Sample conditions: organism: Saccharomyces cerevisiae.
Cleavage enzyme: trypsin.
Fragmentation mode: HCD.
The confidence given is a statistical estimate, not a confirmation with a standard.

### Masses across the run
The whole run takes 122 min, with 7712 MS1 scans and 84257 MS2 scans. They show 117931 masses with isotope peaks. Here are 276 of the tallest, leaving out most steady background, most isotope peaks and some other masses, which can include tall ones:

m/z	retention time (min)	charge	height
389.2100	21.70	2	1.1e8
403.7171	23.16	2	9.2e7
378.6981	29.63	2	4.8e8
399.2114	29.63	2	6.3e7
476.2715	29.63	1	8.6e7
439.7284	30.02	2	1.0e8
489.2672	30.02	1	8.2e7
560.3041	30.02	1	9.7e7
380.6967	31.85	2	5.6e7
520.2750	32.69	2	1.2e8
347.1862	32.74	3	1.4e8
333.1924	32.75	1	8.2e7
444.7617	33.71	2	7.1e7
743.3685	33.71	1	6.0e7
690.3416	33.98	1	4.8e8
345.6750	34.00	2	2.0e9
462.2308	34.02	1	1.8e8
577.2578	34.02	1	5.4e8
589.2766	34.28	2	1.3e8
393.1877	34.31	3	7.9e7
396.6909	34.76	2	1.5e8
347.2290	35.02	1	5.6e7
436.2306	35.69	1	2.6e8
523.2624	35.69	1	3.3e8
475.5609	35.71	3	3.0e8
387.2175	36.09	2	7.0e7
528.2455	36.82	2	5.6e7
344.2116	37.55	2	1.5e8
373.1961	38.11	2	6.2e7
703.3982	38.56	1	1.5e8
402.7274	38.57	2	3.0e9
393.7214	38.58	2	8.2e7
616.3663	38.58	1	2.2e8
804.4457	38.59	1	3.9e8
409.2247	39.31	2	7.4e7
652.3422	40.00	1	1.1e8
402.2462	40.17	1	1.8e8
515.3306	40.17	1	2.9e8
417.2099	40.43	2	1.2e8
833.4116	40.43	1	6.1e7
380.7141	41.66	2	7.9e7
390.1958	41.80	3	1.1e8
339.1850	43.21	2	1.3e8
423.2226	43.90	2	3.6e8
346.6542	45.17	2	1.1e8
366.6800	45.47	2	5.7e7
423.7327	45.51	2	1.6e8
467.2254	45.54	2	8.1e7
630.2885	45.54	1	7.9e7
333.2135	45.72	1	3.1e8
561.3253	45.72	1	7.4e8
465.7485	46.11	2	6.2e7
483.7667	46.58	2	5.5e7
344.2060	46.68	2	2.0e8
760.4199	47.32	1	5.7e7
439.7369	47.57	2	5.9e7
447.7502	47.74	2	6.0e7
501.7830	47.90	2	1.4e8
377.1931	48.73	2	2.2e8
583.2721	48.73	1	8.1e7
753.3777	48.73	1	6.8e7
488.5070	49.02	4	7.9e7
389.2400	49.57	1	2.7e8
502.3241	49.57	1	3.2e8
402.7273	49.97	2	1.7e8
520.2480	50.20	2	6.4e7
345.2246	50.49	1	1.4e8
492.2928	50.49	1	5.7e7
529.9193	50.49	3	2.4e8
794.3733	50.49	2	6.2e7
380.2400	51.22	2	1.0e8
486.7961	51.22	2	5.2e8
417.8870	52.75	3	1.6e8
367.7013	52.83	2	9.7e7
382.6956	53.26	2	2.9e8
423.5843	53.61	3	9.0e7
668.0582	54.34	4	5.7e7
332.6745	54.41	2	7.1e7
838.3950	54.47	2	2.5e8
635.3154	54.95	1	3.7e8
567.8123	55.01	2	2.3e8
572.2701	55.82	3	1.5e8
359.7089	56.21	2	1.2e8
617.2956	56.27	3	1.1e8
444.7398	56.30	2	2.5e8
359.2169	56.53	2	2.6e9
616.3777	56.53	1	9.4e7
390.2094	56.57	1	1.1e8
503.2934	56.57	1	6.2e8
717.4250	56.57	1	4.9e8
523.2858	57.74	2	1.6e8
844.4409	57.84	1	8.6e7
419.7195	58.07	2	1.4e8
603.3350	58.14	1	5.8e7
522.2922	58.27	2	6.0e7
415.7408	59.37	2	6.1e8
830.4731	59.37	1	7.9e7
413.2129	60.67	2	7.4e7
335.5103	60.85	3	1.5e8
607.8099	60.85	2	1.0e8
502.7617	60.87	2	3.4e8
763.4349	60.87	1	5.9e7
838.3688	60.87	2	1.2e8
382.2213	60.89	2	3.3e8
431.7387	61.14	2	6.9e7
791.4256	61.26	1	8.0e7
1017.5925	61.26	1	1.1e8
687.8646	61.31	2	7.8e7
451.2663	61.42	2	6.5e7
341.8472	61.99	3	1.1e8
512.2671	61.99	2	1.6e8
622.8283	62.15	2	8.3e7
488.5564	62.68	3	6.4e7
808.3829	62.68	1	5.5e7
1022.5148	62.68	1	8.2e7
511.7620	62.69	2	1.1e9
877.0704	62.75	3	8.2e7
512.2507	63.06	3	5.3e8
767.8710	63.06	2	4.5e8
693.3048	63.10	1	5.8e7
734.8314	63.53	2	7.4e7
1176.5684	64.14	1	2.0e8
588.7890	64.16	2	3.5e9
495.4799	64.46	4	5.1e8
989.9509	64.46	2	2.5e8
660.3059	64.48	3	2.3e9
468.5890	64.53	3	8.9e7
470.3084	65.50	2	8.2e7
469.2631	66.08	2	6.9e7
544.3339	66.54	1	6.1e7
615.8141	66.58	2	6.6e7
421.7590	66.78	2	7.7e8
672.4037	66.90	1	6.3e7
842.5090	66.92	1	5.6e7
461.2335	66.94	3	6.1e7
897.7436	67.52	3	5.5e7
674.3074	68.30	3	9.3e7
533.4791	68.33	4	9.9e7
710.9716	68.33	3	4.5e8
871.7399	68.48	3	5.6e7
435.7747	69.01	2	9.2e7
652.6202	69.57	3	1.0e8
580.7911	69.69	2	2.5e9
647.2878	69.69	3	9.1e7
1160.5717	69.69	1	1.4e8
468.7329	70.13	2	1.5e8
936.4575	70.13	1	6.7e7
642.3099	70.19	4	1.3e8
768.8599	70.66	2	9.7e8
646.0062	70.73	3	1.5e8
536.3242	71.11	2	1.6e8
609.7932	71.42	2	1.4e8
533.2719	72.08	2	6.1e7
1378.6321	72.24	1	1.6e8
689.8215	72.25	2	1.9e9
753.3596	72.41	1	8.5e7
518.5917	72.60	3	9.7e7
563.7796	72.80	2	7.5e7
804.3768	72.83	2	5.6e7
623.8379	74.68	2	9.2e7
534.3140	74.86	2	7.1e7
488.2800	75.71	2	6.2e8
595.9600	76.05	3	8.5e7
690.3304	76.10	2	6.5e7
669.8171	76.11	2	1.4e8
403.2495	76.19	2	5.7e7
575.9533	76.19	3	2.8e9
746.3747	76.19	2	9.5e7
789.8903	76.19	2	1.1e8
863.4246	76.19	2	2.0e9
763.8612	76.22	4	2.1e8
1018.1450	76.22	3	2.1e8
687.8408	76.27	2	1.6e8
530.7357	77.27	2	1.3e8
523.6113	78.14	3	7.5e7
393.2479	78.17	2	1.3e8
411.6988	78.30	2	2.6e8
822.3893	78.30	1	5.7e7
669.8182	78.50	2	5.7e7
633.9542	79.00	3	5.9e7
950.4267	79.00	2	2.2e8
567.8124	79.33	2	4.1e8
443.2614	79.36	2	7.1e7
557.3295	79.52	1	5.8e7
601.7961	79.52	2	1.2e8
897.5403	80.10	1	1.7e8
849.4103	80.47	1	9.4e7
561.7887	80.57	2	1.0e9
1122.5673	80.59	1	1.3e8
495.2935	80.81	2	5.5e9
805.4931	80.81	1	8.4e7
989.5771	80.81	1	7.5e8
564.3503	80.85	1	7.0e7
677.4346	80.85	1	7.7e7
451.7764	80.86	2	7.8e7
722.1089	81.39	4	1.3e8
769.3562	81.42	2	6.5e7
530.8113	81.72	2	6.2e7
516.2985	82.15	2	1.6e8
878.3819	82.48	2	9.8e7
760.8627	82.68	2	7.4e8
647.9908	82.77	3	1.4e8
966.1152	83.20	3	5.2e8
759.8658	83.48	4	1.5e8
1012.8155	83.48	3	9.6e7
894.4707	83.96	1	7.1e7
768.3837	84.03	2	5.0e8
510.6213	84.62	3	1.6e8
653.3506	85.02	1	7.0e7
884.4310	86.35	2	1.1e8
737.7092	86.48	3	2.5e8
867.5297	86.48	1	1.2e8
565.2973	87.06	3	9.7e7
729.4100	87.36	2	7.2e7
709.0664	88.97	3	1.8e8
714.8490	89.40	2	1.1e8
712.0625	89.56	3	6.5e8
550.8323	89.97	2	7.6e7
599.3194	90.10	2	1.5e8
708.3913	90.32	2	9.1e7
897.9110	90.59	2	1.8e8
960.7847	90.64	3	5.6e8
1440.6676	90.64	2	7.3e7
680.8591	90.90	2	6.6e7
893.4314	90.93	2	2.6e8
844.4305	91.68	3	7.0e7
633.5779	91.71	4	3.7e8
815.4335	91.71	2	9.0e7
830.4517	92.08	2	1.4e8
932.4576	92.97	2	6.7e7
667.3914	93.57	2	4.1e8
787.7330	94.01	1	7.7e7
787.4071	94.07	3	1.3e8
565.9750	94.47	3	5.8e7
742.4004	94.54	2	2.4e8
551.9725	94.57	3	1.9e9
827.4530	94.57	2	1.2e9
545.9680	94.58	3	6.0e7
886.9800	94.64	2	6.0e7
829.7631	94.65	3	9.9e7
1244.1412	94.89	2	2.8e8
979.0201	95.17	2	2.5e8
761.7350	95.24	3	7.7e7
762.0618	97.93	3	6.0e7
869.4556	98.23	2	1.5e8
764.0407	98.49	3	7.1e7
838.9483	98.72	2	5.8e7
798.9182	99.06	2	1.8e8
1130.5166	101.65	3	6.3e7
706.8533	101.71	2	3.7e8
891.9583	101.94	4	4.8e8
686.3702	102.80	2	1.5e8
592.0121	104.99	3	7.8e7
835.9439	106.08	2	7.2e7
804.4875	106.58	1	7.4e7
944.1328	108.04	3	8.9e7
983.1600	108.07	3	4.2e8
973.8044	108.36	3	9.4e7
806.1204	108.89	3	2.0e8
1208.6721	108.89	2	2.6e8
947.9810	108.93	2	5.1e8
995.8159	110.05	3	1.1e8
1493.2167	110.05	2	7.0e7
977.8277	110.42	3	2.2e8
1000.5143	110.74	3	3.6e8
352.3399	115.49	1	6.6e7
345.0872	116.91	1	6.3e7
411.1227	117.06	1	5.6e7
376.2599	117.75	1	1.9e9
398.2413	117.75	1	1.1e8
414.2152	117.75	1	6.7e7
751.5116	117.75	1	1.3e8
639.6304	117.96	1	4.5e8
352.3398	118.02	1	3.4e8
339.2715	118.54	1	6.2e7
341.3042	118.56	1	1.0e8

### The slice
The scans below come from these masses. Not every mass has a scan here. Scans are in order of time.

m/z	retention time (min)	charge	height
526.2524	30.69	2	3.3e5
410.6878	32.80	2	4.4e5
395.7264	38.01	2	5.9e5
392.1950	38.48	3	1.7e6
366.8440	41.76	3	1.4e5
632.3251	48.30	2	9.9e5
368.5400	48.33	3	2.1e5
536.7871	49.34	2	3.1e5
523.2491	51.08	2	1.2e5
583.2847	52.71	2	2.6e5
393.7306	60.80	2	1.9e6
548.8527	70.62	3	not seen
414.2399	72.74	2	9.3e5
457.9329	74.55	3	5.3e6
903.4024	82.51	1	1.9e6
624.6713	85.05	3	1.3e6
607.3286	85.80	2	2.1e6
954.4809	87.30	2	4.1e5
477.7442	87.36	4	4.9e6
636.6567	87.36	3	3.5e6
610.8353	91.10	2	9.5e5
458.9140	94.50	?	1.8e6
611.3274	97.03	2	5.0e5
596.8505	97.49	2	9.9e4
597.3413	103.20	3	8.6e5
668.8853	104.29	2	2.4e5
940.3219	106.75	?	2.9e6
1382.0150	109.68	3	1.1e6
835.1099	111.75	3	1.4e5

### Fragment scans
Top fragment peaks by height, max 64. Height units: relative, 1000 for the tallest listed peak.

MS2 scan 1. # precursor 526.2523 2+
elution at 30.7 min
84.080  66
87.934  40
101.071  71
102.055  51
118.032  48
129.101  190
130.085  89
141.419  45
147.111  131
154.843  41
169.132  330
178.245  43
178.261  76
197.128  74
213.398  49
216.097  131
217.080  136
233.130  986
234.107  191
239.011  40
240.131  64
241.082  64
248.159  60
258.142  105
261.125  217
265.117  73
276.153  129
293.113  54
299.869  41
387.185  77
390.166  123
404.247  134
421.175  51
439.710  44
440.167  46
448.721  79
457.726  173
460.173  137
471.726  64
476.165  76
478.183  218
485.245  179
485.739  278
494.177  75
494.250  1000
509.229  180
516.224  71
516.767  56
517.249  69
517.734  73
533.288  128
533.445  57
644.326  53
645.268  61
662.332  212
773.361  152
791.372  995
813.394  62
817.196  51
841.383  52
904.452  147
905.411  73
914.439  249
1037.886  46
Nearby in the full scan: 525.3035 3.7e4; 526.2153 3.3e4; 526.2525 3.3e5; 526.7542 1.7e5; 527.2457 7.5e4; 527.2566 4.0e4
Candidates:
* M(ox)IEEEKEK (prob. 99%)
Ions assigned: y1 at 147.111; y2 at 276.153; y3 at 404.247; y4 at 533.288; y5 at 662.332; y6 at 791.372; y7 at 904.452; b2 at 261.125; b3 at 390.166; y1-H2O at 129.101; y1-NH3 at 130.085; y2-H2O at 258.142; y5-H2O at 644.326; y6-H2O at 773.361; y6-H2O^2 at 387.185; b2-CH4SO at 197.128; b7-CH4SO at 841.383; a2 at 233.130; precursor-CH4SO^2 at 494.250; precursor-NH3^2 at 517.734; int(EEEK) at 516.224; K-NH3 immonium at 84.080; E immonium at 102.055

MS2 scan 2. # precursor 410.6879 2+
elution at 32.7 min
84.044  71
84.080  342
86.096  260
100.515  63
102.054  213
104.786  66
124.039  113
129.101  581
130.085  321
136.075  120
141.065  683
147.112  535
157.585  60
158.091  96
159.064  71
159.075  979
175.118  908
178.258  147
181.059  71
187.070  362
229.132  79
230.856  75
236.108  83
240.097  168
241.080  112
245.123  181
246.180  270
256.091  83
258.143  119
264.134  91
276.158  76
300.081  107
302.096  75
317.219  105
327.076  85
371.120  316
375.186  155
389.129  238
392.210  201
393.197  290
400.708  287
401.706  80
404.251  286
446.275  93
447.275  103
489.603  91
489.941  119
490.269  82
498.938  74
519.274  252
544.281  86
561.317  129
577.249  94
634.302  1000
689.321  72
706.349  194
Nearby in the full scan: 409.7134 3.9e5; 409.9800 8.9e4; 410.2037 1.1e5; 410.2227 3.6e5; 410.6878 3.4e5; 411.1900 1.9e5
Candidates:
* GEDDSAVK (prob. 99%)
Ions assigned: y1 at 147.112; y2 at 246.180; y3 at 317.219; y4 at 404.251; y5 at 519.274; y6 at 634.302; b2 at 187.070; b3 at 302.096; y1-H2O at 129.101; y1-NH3 at 130.085; a2 at 159.075; int(SAV) at 258.143; int(DDSA) at 389.129; E-H2O immonium at 84.044; K-NH3 immonium at 84.080; E immonium at 102.054

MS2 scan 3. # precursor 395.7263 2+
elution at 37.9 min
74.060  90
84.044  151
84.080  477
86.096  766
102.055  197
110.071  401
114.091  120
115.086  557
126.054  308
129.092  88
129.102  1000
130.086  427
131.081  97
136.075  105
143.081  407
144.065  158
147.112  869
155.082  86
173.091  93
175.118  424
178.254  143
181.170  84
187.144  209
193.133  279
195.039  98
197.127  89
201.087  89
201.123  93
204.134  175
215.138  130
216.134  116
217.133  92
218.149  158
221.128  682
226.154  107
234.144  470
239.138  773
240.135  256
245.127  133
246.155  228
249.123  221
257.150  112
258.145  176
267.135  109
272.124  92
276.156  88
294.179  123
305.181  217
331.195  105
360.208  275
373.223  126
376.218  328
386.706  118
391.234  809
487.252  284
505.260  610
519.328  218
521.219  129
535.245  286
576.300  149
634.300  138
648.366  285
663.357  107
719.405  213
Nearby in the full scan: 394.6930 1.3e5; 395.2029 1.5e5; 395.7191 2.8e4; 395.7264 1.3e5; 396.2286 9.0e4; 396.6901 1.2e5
Candidates:
* AAEKPFK (prob. 99%)
Ions assigned: y1 at 147.112; y2 at 294.179; y3 at 391.234; y4 at 519.328; y5 at 648.366; y6 at 719.405; y6^2 at 360.208; b2 at 143.081; b3 at 272.124; y1-H2O at 129.102; y1-NH3 at 130.086; y3-H2O at 373.223; b5-H2O^2 at 240.135; a2 at 115.086; E-H2O immonium at 84.044; K-NH3 immonium at 84.080; E immonium at 102.055

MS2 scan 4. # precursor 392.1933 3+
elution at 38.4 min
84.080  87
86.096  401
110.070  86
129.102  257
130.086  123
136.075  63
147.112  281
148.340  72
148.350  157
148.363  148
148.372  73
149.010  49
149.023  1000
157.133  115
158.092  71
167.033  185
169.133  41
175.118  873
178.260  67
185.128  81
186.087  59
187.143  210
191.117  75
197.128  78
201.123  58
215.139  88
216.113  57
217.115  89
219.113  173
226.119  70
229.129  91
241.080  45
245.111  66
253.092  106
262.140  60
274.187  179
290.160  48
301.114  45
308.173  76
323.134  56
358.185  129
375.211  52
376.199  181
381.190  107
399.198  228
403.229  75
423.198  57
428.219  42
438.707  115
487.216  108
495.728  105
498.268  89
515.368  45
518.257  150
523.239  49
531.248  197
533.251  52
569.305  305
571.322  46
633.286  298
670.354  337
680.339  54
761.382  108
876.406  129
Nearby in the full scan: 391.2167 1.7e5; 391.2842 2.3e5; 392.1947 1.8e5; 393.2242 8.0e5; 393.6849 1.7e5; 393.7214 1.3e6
Candidates:
* IANDKDDEVR (prob. 99%)
Ions assigned: y1 at 175.118; y2 at 274.187; y3 at 403.229; y4 at 518.257; y5 at 633.286; y6 at 761.382; y6^2 at 381.190; y7 at 876.406; y7^2 at 438.707; y8^2 at 495.728; y9^2 at 531.248; b2 at 185.128; y1-NH3 at 158.092; y8-NH3^2 at 487.216; a2 at 157.133; int(AND) at 301.114; K-NH3 immonium at 84.080; L/I immonium at 86.096

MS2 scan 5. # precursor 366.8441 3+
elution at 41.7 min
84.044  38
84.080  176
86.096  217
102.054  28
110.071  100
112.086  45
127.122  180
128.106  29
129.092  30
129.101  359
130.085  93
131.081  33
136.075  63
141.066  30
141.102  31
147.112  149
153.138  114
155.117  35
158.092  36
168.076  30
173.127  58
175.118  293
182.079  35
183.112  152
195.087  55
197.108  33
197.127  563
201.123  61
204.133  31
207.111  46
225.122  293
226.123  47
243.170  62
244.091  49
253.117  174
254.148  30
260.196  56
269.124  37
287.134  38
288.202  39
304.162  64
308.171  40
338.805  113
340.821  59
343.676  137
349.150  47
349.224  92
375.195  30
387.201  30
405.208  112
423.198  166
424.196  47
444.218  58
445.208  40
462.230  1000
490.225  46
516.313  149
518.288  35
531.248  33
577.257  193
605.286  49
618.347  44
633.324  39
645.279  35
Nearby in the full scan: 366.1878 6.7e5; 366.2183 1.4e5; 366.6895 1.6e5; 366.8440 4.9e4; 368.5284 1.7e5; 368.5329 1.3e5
Candidates:
* HGIDVSDNNK (prob. 99%)
Ions assigned: y1 at 147.112; y2^2 at 131.081; y3 at 375.195; y4 at 490.225; y5 at 577.257; b2 at 195.087; b3 at 308.171; b4 at 423.198; y1-H2O at 129.101; y1-NH3 at 130.085; K-NH3 immonium at 84.080; L/I immonium at 86.096; H immonium at 110.071

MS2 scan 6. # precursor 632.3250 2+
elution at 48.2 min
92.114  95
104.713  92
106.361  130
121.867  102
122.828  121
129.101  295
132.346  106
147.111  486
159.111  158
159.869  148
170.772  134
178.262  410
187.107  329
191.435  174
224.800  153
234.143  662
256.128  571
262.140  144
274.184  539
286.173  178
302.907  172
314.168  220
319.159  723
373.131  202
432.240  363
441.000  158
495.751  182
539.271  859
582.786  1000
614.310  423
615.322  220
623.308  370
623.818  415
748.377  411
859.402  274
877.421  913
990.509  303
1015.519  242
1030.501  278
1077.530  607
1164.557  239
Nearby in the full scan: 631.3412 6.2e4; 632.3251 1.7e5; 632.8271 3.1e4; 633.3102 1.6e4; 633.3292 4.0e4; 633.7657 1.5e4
Candidates:
* VSSIEQKEESK (prob. 99%)
Ions assigned: y1 at 147.111; y2 at 234.143; y6 at 748.377; y7 at 877.421; y8 at 990.509; y8^2 at 495.751; y9 at 1077.530; y9^2 at 539.271; y10 at 1164.557; y10^2 at 582.786; b2 at 187.107; b9 at 1030.501; y1-H2O at 129.101; y7-H2O at 859.402; b3-H2O at 256.128; a2 at 159.111; precursor-H2O^2 at 623.308; precursor-NH3^2 at 623.818

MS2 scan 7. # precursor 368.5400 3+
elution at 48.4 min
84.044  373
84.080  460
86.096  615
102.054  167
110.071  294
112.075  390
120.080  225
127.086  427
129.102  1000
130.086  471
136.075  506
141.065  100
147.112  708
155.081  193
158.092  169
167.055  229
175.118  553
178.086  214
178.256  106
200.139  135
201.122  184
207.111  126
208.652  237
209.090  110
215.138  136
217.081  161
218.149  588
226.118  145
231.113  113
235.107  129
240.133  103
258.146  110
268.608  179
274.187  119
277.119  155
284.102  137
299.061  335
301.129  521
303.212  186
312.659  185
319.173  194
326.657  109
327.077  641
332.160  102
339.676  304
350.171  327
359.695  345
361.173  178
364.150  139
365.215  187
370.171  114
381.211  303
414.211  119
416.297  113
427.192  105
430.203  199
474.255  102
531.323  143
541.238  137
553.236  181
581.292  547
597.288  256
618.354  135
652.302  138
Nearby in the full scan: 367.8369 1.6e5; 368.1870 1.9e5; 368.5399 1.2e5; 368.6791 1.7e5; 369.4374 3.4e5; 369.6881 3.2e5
Candidates:
* DKLESDLKR (prob. 90%)
Ions assigned: y1 at 175.118; y2 at 303.212; y3 at 416.297; y3^2 at 208.652; y4 at 531.323; y5 at 618.354; y1-NH3 at 158.092; y3-NH3^2 at 200.139; b2-H2O at 226.118; E-H2O immonium at 84.044; K-NH3 immonium at 84.080; L/I immonium at 86.096; E immonium at 102.054

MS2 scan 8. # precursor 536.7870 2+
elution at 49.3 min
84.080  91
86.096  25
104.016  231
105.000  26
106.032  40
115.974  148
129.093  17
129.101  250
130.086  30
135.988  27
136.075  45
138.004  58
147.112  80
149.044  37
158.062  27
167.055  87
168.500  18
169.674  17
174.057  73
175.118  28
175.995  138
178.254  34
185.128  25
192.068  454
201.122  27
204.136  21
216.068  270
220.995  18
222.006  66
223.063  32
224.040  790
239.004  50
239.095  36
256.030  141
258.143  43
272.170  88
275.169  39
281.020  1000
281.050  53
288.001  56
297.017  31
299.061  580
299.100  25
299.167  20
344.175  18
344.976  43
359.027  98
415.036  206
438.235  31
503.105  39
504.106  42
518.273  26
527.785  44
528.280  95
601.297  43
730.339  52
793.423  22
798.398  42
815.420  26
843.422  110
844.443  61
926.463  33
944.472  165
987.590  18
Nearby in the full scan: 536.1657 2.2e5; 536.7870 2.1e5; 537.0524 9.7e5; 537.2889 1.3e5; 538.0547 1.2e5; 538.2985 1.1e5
Candidates:
* KTIEYYQK (prob. 90%)
Ions assigned: y1 at 147.112; y2 at 275.169; y3 at 438.235; y4 at 601.297; y5 at 730.339; y6 at 843.422; y7 at 944.472; b6 at 798.398; b7 at 926.463; y1-H2O at 129.101; y1-NH3 at 130.086; y2-NH3 at 258.143; precursor-H2O^2 at 527.785; precursor-NH3^2 at 528.280; K-NH3 immonium at 84.080; L/I immonium at 86.096; Y immonium at 136.075

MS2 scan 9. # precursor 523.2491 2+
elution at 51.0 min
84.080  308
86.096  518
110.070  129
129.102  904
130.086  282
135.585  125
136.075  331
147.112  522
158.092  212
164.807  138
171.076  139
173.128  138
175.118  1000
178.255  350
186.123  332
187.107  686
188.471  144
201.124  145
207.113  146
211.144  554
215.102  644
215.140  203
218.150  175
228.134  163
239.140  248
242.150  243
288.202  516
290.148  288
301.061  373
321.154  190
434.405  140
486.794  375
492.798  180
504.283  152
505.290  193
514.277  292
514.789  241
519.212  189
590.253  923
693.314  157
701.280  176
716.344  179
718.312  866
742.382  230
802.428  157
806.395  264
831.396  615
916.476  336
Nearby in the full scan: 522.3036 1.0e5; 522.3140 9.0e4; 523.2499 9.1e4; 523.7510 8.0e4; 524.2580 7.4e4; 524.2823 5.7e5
Candidates:
* DVIQANDDR (prob. 99%)
Ions assigned: y1 at 175.118; y2 at 290.148; y4 at 519.212; y5 at 590.253; y6 at 718.312; y7 at 831.396; b2 at 215.102; y1-NH3 at 158.092; y6-NH3 at 701.280; a2 at 187.107; L/I immonium at 86.096

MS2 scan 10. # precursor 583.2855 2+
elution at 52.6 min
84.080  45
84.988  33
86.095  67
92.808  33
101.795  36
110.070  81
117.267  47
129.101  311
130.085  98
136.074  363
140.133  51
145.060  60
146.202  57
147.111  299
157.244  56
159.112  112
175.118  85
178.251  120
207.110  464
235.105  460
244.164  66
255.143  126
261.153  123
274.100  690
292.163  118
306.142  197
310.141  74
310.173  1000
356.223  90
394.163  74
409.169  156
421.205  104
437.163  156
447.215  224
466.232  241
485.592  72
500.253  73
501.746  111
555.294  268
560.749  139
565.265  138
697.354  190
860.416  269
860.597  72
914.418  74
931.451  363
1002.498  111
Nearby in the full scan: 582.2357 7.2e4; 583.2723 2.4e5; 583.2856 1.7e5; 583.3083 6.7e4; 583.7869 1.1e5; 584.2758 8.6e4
Candidates:
* YAAYLHGENK (prob. 99%)
Ions assigned: y1 at 147.111; y2 at 261.153; y4 at 447.215; y6 at 697.354; y7 at 860.416; y8 at 931.451; y8^2 at 466.232; y9 at 1002.498; y9^2 at 501.746; b2 at 235.105; b3 at 306.142; y1-H2O at 129.101; y1-NH3 at 130.085; y8-NH3 at 914.418; a2 at 207.110; K-NH3 immonium at 84.080; L/I immonium at 86.095; H immonium at 110.070; Y immonium at 136.074

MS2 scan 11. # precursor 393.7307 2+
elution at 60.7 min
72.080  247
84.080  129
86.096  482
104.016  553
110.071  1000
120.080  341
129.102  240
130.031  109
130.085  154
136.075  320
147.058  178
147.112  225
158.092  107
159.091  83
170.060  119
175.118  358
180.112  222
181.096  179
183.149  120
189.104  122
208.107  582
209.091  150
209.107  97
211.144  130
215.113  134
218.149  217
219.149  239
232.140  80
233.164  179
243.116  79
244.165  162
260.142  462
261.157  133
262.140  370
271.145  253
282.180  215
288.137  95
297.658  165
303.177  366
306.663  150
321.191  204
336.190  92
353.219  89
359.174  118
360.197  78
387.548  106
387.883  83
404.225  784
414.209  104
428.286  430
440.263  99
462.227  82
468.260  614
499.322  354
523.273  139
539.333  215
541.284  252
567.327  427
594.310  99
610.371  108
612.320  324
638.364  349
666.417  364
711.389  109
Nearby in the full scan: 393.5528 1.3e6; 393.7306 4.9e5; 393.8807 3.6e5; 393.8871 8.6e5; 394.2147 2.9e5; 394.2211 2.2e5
Candidates:
* C[+71.0371]LAALPK (prob. 90%)
Ions assigned: y1 at 147.112; y2 at 244.165; y4 at 428.286; y5 at 499.322; b2 at 288.137; b3 at 359.174; y1-H2O at 129.102; y1-NH3 at 130.085; a1 at 147.058; a2 at 260.142; K-NH3 immonium at 84.080; L/I immonium at 86.096

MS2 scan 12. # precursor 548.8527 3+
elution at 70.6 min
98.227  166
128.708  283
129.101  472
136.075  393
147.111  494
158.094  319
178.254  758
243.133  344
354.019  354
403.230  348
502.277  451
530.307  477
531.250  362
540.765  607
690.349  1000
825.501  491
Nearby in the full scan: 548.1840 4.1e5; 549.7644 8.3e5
Candidates: unassigned

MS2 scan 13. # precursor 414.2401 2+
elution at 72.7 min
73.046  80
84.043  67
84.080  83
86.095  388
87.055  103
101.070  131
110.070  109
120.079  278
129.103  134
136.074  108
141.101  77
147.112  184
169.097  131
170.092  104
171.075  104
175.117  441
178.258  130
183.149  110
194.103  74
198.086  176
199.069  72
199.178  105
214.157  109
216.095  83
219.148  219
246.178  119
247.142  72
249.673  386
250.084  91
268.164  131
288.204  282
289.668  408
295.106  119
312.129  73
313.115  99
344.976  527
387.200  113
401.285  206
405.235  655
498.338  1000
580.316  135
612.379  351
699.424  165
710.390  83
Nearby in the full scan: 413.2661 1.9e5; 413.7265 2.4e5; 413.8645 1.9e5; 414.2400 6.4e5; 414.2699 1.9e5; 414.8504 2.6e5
Candidates:
* QSNPILR (prob. 99%)
Ions assigned: y1 at 175.117; y2 at 288.204; y3 at 401.285; y4 at 498.338; y4^2 at 249.673; y5 at 612.379; y6 at 699.424; b2 at 216.095; b2-H2O at 198.086; b2-NH3 at 199.069; b3-H2O at 312.129; b3-NH3 at 313.115; a1 at 101.070; precursor-H2O^2 at 405.235; Q-NH3 immonium at 84.043; L/I immonium at 86.095; N immonium at 87.055

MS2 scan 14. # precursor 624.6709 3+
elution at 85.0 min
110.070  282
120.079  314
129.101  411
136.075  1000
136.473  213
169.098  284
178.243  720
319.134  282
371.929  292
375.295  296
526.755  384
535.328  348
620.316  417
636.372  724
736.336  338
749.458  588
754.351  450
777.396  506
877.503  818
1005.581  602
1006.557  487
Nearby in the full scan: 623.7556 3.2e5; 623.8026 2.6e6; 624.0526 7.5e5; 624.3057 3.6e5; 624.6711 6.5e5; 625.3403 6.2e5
Candidates:
* GKHDTAGSIGAGALTGALFK (prob. 90%)
Ions assigned: y5 at 535.328; y6 at 636.372; y7 at 749.458; y9 at 877.503; y11 at 1005.581; b8 at 754.351; b12^2 at 526.755; b2-NH3 at 169.098; b8-H2O at 736.336; H immonium at 110.070; F immonium at 120.079

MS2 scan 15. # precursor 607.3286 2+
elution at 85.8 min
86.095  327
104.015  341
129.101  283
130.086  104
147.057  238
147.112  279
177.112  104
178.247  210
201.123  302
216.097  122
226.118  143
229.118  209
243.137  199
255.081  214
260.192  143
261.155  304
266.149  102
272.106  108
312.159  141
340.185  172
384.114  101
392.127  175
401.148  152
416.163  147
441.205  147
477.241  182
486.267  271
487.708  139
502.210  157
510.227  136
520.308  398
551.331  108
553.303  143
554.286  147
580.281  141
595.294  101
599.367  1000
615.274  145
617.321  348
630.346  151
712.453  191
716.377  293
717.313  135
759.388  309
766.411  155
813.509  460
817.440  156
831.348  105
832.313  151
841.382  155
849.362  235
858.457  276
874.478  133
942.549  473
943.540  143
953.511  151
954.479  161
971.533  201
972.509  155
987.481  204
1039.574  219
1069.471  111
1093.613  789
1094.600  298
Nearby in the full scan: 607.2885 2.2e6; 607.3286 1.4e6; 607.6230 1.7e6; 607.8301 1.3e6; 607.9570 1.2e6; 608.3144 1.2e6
Candidates:
* C[+71.0371]PETIPEILK (prob. 90%)
Ions assigned: y1 at 147.112; y2 at 260.192; y5 at 599.367; y6 at 712.453; y7 at 813.509; y8 at 942.549; y9^2 at 520.308; b2 at 272.106; b3 at 401.148; b5 at 615.274; b7 at 841.382; y1-H2O at 129.101; y1-NH3 at 130.086; a1 at 147.057; int(IPE) at 340.185; L/I immonium at 86.095

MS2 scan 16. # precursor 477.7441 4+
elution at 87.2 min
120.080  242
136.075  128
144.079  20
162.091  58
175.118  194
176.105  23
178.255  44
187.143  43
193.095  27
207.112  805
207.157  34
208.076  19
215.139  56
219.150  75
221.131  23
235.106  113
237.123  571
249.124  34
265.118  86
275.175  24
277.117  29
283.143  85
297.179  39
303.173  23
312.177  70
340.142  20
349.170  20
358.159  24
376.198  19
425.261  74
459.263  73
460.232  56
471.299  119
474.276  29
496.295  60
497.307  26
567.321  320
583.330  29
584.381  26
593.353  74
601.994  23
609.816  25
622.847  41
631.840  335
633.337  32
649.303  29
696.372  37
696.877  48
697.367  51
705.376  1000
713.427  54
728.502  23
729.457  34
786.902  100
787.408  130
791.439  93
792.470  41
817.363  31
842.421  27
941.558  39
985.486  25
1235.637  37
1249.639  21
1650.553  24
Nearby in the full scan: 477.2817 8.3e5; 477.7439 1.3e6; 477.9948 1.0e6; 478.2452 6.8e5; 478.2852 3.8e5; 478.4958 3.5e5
Candidates:
* SFTYFEWRPTPAIHR (prob. 99%)
Ions assigned: y1 at 175.118; y2 at 312.177; y3 at 425.261; y4 at 496.295; y5 at 593.353; y5^2 at 297.179; y7 at 791.439; y8^2 at 474.276; y9^2 at 567.321; y10^2 at 631.840; y11^2 at 705.376; y12^2 at 786.902; b2 at 235.106; y10-H2O^2 at 622.847; y11-H2O^2 at 696.372; b10-H2O^2 at 649.303; a2 at 207.112; int(TY-CO) at 237.123; int(FT) at 249.124; int(TY) at 265.118; int(FE) at 277.117; F immonium at 120.080; Y immonium at 136.075; y11-H2O^2 M+1 at 696.877; y12^2 M+1 at 787.408

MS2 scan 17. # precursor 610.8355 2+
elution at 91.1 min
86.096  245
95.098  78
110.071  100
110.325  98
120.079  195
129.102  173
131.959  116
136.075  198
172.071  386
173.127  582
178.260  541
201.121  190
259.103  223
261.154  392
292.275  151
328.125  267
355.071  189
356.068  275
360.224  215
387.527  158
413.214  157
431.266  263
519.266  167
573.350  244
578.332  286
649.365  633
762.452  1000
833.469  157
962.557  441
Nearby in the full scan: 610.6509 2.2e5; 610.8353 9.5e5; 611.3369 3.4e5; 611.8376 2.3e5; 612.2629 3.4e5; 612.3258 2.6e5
Candidates:
* NGSSIIAFAVGGK (prob. 99%)
Ions assigned: y3 at 261.154; y4 at 360.224; y5 at 431.266; y6 at 578.332; y7 at 649.365; y8 at 762.452; y10 at 962.557; b2 at 172.071; b3 at 259.103; y1-H2O at 129.102; b4-H2O at 328.125; int(SI-CO) at 173.127; int(SI) at 201.121; L/I immonium at 86.096; F immonium at 120.079

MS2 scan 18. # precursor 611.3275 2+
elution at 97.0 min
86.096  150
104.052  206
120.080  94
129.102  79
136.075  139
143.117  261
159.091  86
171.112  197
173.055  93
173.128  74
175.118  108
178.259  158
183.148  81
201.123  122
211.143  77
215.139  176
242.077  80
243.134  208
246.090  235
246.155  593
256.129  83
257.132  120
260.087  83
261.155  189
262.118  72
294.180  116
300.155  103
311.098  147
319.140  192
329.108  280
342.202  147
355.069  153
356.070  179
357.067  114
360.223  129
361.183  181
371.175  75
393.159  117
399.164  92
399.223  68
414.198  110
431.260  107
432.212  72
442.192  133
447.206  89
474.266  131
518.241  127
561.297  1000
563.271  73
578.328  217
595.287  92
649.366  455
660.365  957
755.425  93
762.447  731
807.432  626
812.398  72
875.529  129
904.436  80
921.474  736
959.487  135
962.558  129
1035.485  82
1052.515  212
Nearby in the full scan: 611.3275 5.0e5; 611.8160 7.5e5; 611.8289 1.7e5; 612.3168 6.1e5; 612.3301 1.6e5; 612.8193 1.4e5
Against scan 17, the neutral mass is about 0.98 Da heavier. Recurring here: that scan's y3, y4, y5, y6, y7, y8 and y10. Moved by the same mass: scan 17's b2 to 173.055, b3 to 260.087.
Candidates:
* N(deam)GSSIIAFAVGGK (prob. 99%)
Ions assigned: y3 at 261.155; y4 at 360.223; y5 at 431.260; y6 at 578.328; y7 at 649.366; y8 at 762.447; y9 at 875.529; y10 at 962.558; b2 at 173.055; b3 at 260.087; y1-H2O at 129.102; y6-NH3 at 561.297; b3-H2O at 242.077; b4-H2O at 329.108; b5-H2O at 442.192; L/I immonium at 86.096; F immonium at 120.080

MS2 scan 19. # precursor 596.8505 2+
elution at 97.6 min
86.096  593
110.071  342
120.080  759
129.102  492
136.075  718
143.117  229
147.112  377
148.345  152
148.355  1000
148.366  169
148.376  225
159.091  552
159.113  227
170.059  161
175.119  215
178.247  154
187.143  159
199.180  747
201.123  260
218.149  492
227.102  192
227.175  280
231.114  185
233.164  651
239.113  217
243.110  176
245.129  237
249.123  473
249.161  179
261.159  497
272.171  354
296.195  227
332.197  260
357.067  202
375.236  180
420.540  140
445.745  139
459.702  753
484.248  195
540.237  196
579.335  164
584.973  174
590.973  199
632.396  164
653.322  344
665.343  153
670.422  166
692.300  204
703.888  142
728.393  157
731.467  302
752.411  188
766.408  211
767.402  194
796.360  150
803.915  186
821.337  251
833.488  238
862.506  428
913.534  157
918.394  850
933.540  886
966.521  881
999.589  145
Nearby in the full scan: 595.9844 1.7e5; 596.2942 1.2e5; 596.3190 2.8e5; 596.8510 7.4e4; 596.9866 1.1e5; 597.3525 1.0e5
Candidates:
* IISLIIDYSR (prob. 99%)
Ions assigned: y1 at 175.119; y4 at 540.237; y5 at 653.322; y6 at 766.408; y8 at 966.521; b2 at 227.175; b3-H2O at 296.195; b8-H2O at 913.534; a2 at 199.180; L/I immonium at 86.096; Y immonium at 136.075

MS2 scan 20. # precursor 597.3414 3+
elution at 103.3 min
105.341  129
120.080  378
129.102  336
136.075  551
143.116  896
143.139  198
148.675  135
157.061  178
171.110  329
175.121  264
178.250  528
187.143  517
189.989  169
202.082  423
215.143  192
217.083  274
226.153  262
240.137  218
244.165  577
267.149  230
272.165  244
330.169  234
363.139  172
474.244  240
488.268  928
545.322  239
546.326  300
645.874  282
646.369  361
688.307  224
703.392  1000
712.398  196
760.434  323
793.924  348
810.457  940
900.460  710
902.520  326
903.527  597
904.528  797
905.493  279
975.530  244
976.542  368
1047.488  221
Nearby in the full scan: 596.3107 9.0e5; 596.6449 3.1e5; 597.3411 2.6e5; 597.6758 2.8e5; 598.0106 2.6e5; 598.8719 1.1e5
Candidates: unassigned

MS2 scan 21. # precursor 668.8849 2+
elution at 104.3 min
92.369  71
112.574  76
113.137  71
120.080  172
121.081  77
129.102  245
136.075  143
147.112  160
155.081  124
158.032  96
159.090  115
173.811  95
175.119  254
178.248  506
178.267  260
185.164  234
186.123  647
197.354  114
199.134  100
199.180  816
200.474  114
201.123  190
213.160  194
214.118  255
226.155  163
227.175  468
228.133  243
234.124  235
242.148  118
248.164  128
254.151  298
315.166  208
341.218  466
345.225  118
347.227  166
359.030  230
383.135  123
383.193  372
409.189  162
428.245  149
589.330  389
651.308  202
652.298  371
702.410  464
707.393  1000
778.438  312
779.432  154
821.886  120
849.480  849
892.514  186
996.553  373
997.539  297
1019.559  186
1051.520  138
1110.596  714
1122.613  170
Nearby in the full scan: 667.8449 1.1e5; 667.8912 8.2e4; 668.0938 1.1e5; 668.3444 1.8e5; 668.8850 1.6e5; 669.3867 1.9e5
Candidates:
* LLNFFINQVTK (prob. 99%)
Ions assigned: y1 at 147.112; y2 at 248.164; y3 at 347.227; y5 at 589.330; y6 at 702.410; y7 at 849.480; y8 at 996.553; y9 at 1110.596; b2 at 227.175; b3 at 341.218; y1-H2O at 129.102; a2 at 199.180; int(NFF) at 409.189; F immonium at 120.080

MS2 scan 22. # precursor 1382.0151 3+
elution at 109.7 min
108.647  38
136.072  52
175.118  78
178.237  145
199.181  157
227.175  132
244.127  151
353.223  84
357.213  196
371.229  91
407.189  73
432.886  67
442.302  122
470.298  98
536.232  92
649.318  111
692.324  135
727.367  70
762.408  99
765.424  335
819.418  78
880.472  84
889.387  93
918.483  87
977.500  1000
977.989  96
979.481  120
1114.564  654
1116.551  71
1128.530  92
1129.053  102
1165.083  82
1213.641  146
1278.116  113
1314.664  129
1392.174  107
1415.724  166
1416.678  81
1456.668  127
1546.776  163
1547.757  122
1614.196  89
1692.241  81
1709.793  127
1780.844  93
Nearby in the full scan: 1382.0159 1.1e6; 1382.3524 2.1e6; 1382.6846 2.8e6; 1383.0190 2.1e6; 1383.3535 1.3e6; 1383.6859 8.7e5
Candidates:
* IISGVYEGVTTIELDNLAAETC[+71.0371]AYMTTVHPDYATLAAR (prob. 90%)
Ions assigned: y1 at 175.118; y7 at 765.424; y9 at 977.500; y10 at 1114.564; y11 at 1213.641; y12 at 1314.664; y13 at 1415.724; y14 at 1546.776; y16 at 1780.844; y20^2 at 1128.530; b2 at 227.175; b4 at 371.229; b5 at 470.298; b7 at 762.408; b8 at 819.418; b9 at 918.483; y12-NH3^2 at 649.318; b4-H2O at 353.223; a2 at 199.181; a5 at 442.302; int(SGV) at 244.127; int(ISGV) at 357.213; int(SGVY) at 407.189

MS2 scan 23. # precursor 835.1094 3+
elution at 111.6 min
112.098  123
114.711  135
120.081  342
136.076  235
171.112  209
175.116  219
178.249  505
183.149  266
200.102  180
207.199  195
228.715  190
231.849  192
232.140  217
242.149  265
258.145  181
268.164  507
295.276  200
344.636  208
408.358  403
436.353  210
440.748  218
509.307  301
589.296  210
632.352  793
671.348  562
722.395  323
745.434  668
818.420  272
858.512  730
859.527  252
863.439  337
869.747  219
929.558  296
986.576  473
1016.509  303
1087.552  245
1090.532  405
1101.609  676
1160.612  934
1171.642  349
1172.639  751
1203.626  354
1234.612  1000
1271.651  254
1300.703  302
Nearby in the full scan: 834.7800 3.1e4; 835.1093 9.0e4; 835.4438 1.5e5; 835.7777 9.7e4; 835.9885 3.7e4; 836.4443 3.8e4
Candidates: unidentified

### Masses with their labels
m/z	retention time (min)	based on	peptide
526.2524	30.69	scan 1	M(ox)IEEEKEK
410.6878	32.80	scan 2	GEDDSAVK
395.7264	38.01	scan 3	AAEKPFK
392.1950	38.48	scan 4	IANDKDDEVR
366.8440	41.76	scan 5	HGIDVSDNNK
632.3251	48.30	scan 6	VSSIEQKEESK
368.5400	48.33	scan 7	DKLESDLKR
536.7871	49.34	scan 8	KTIEYYQK
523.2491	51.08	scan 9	DVIQANDDR
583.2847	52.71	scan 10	YAAYLHGENK
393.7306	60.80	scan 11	C[+71.0371]LAALPK
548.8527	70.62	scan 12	no label
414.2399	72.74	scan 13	QSNPILR
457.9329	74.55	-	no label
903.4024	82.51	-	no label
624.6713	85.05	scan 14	GKHDTAGSIGAGALTGALFK
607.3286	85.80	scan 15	C[+71.0371]PETIPEILK
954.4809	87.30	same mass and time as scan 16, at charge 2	SFTYFEWRPTPAIHR
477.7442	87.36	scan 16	SFTYFEWRPTPAIHR
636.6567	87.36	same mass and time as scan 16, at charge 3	SFTYFEWRPTPAIHR
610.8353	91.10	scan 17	NGSSIIAFAVGGK
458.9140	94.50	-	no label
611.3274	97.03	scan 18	N(deam)GSSIIAFAVGGK
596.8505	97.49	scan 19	IISLIIDYSR
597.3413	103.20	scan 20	no label
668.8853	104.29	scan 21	LLNFFINQVTK
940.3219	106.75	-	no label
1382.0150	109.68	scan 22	IISGVYEGVTTIELDNLAAETC[+71.0371]AYMTTVHPDYATLAAR
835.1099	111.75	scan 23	no label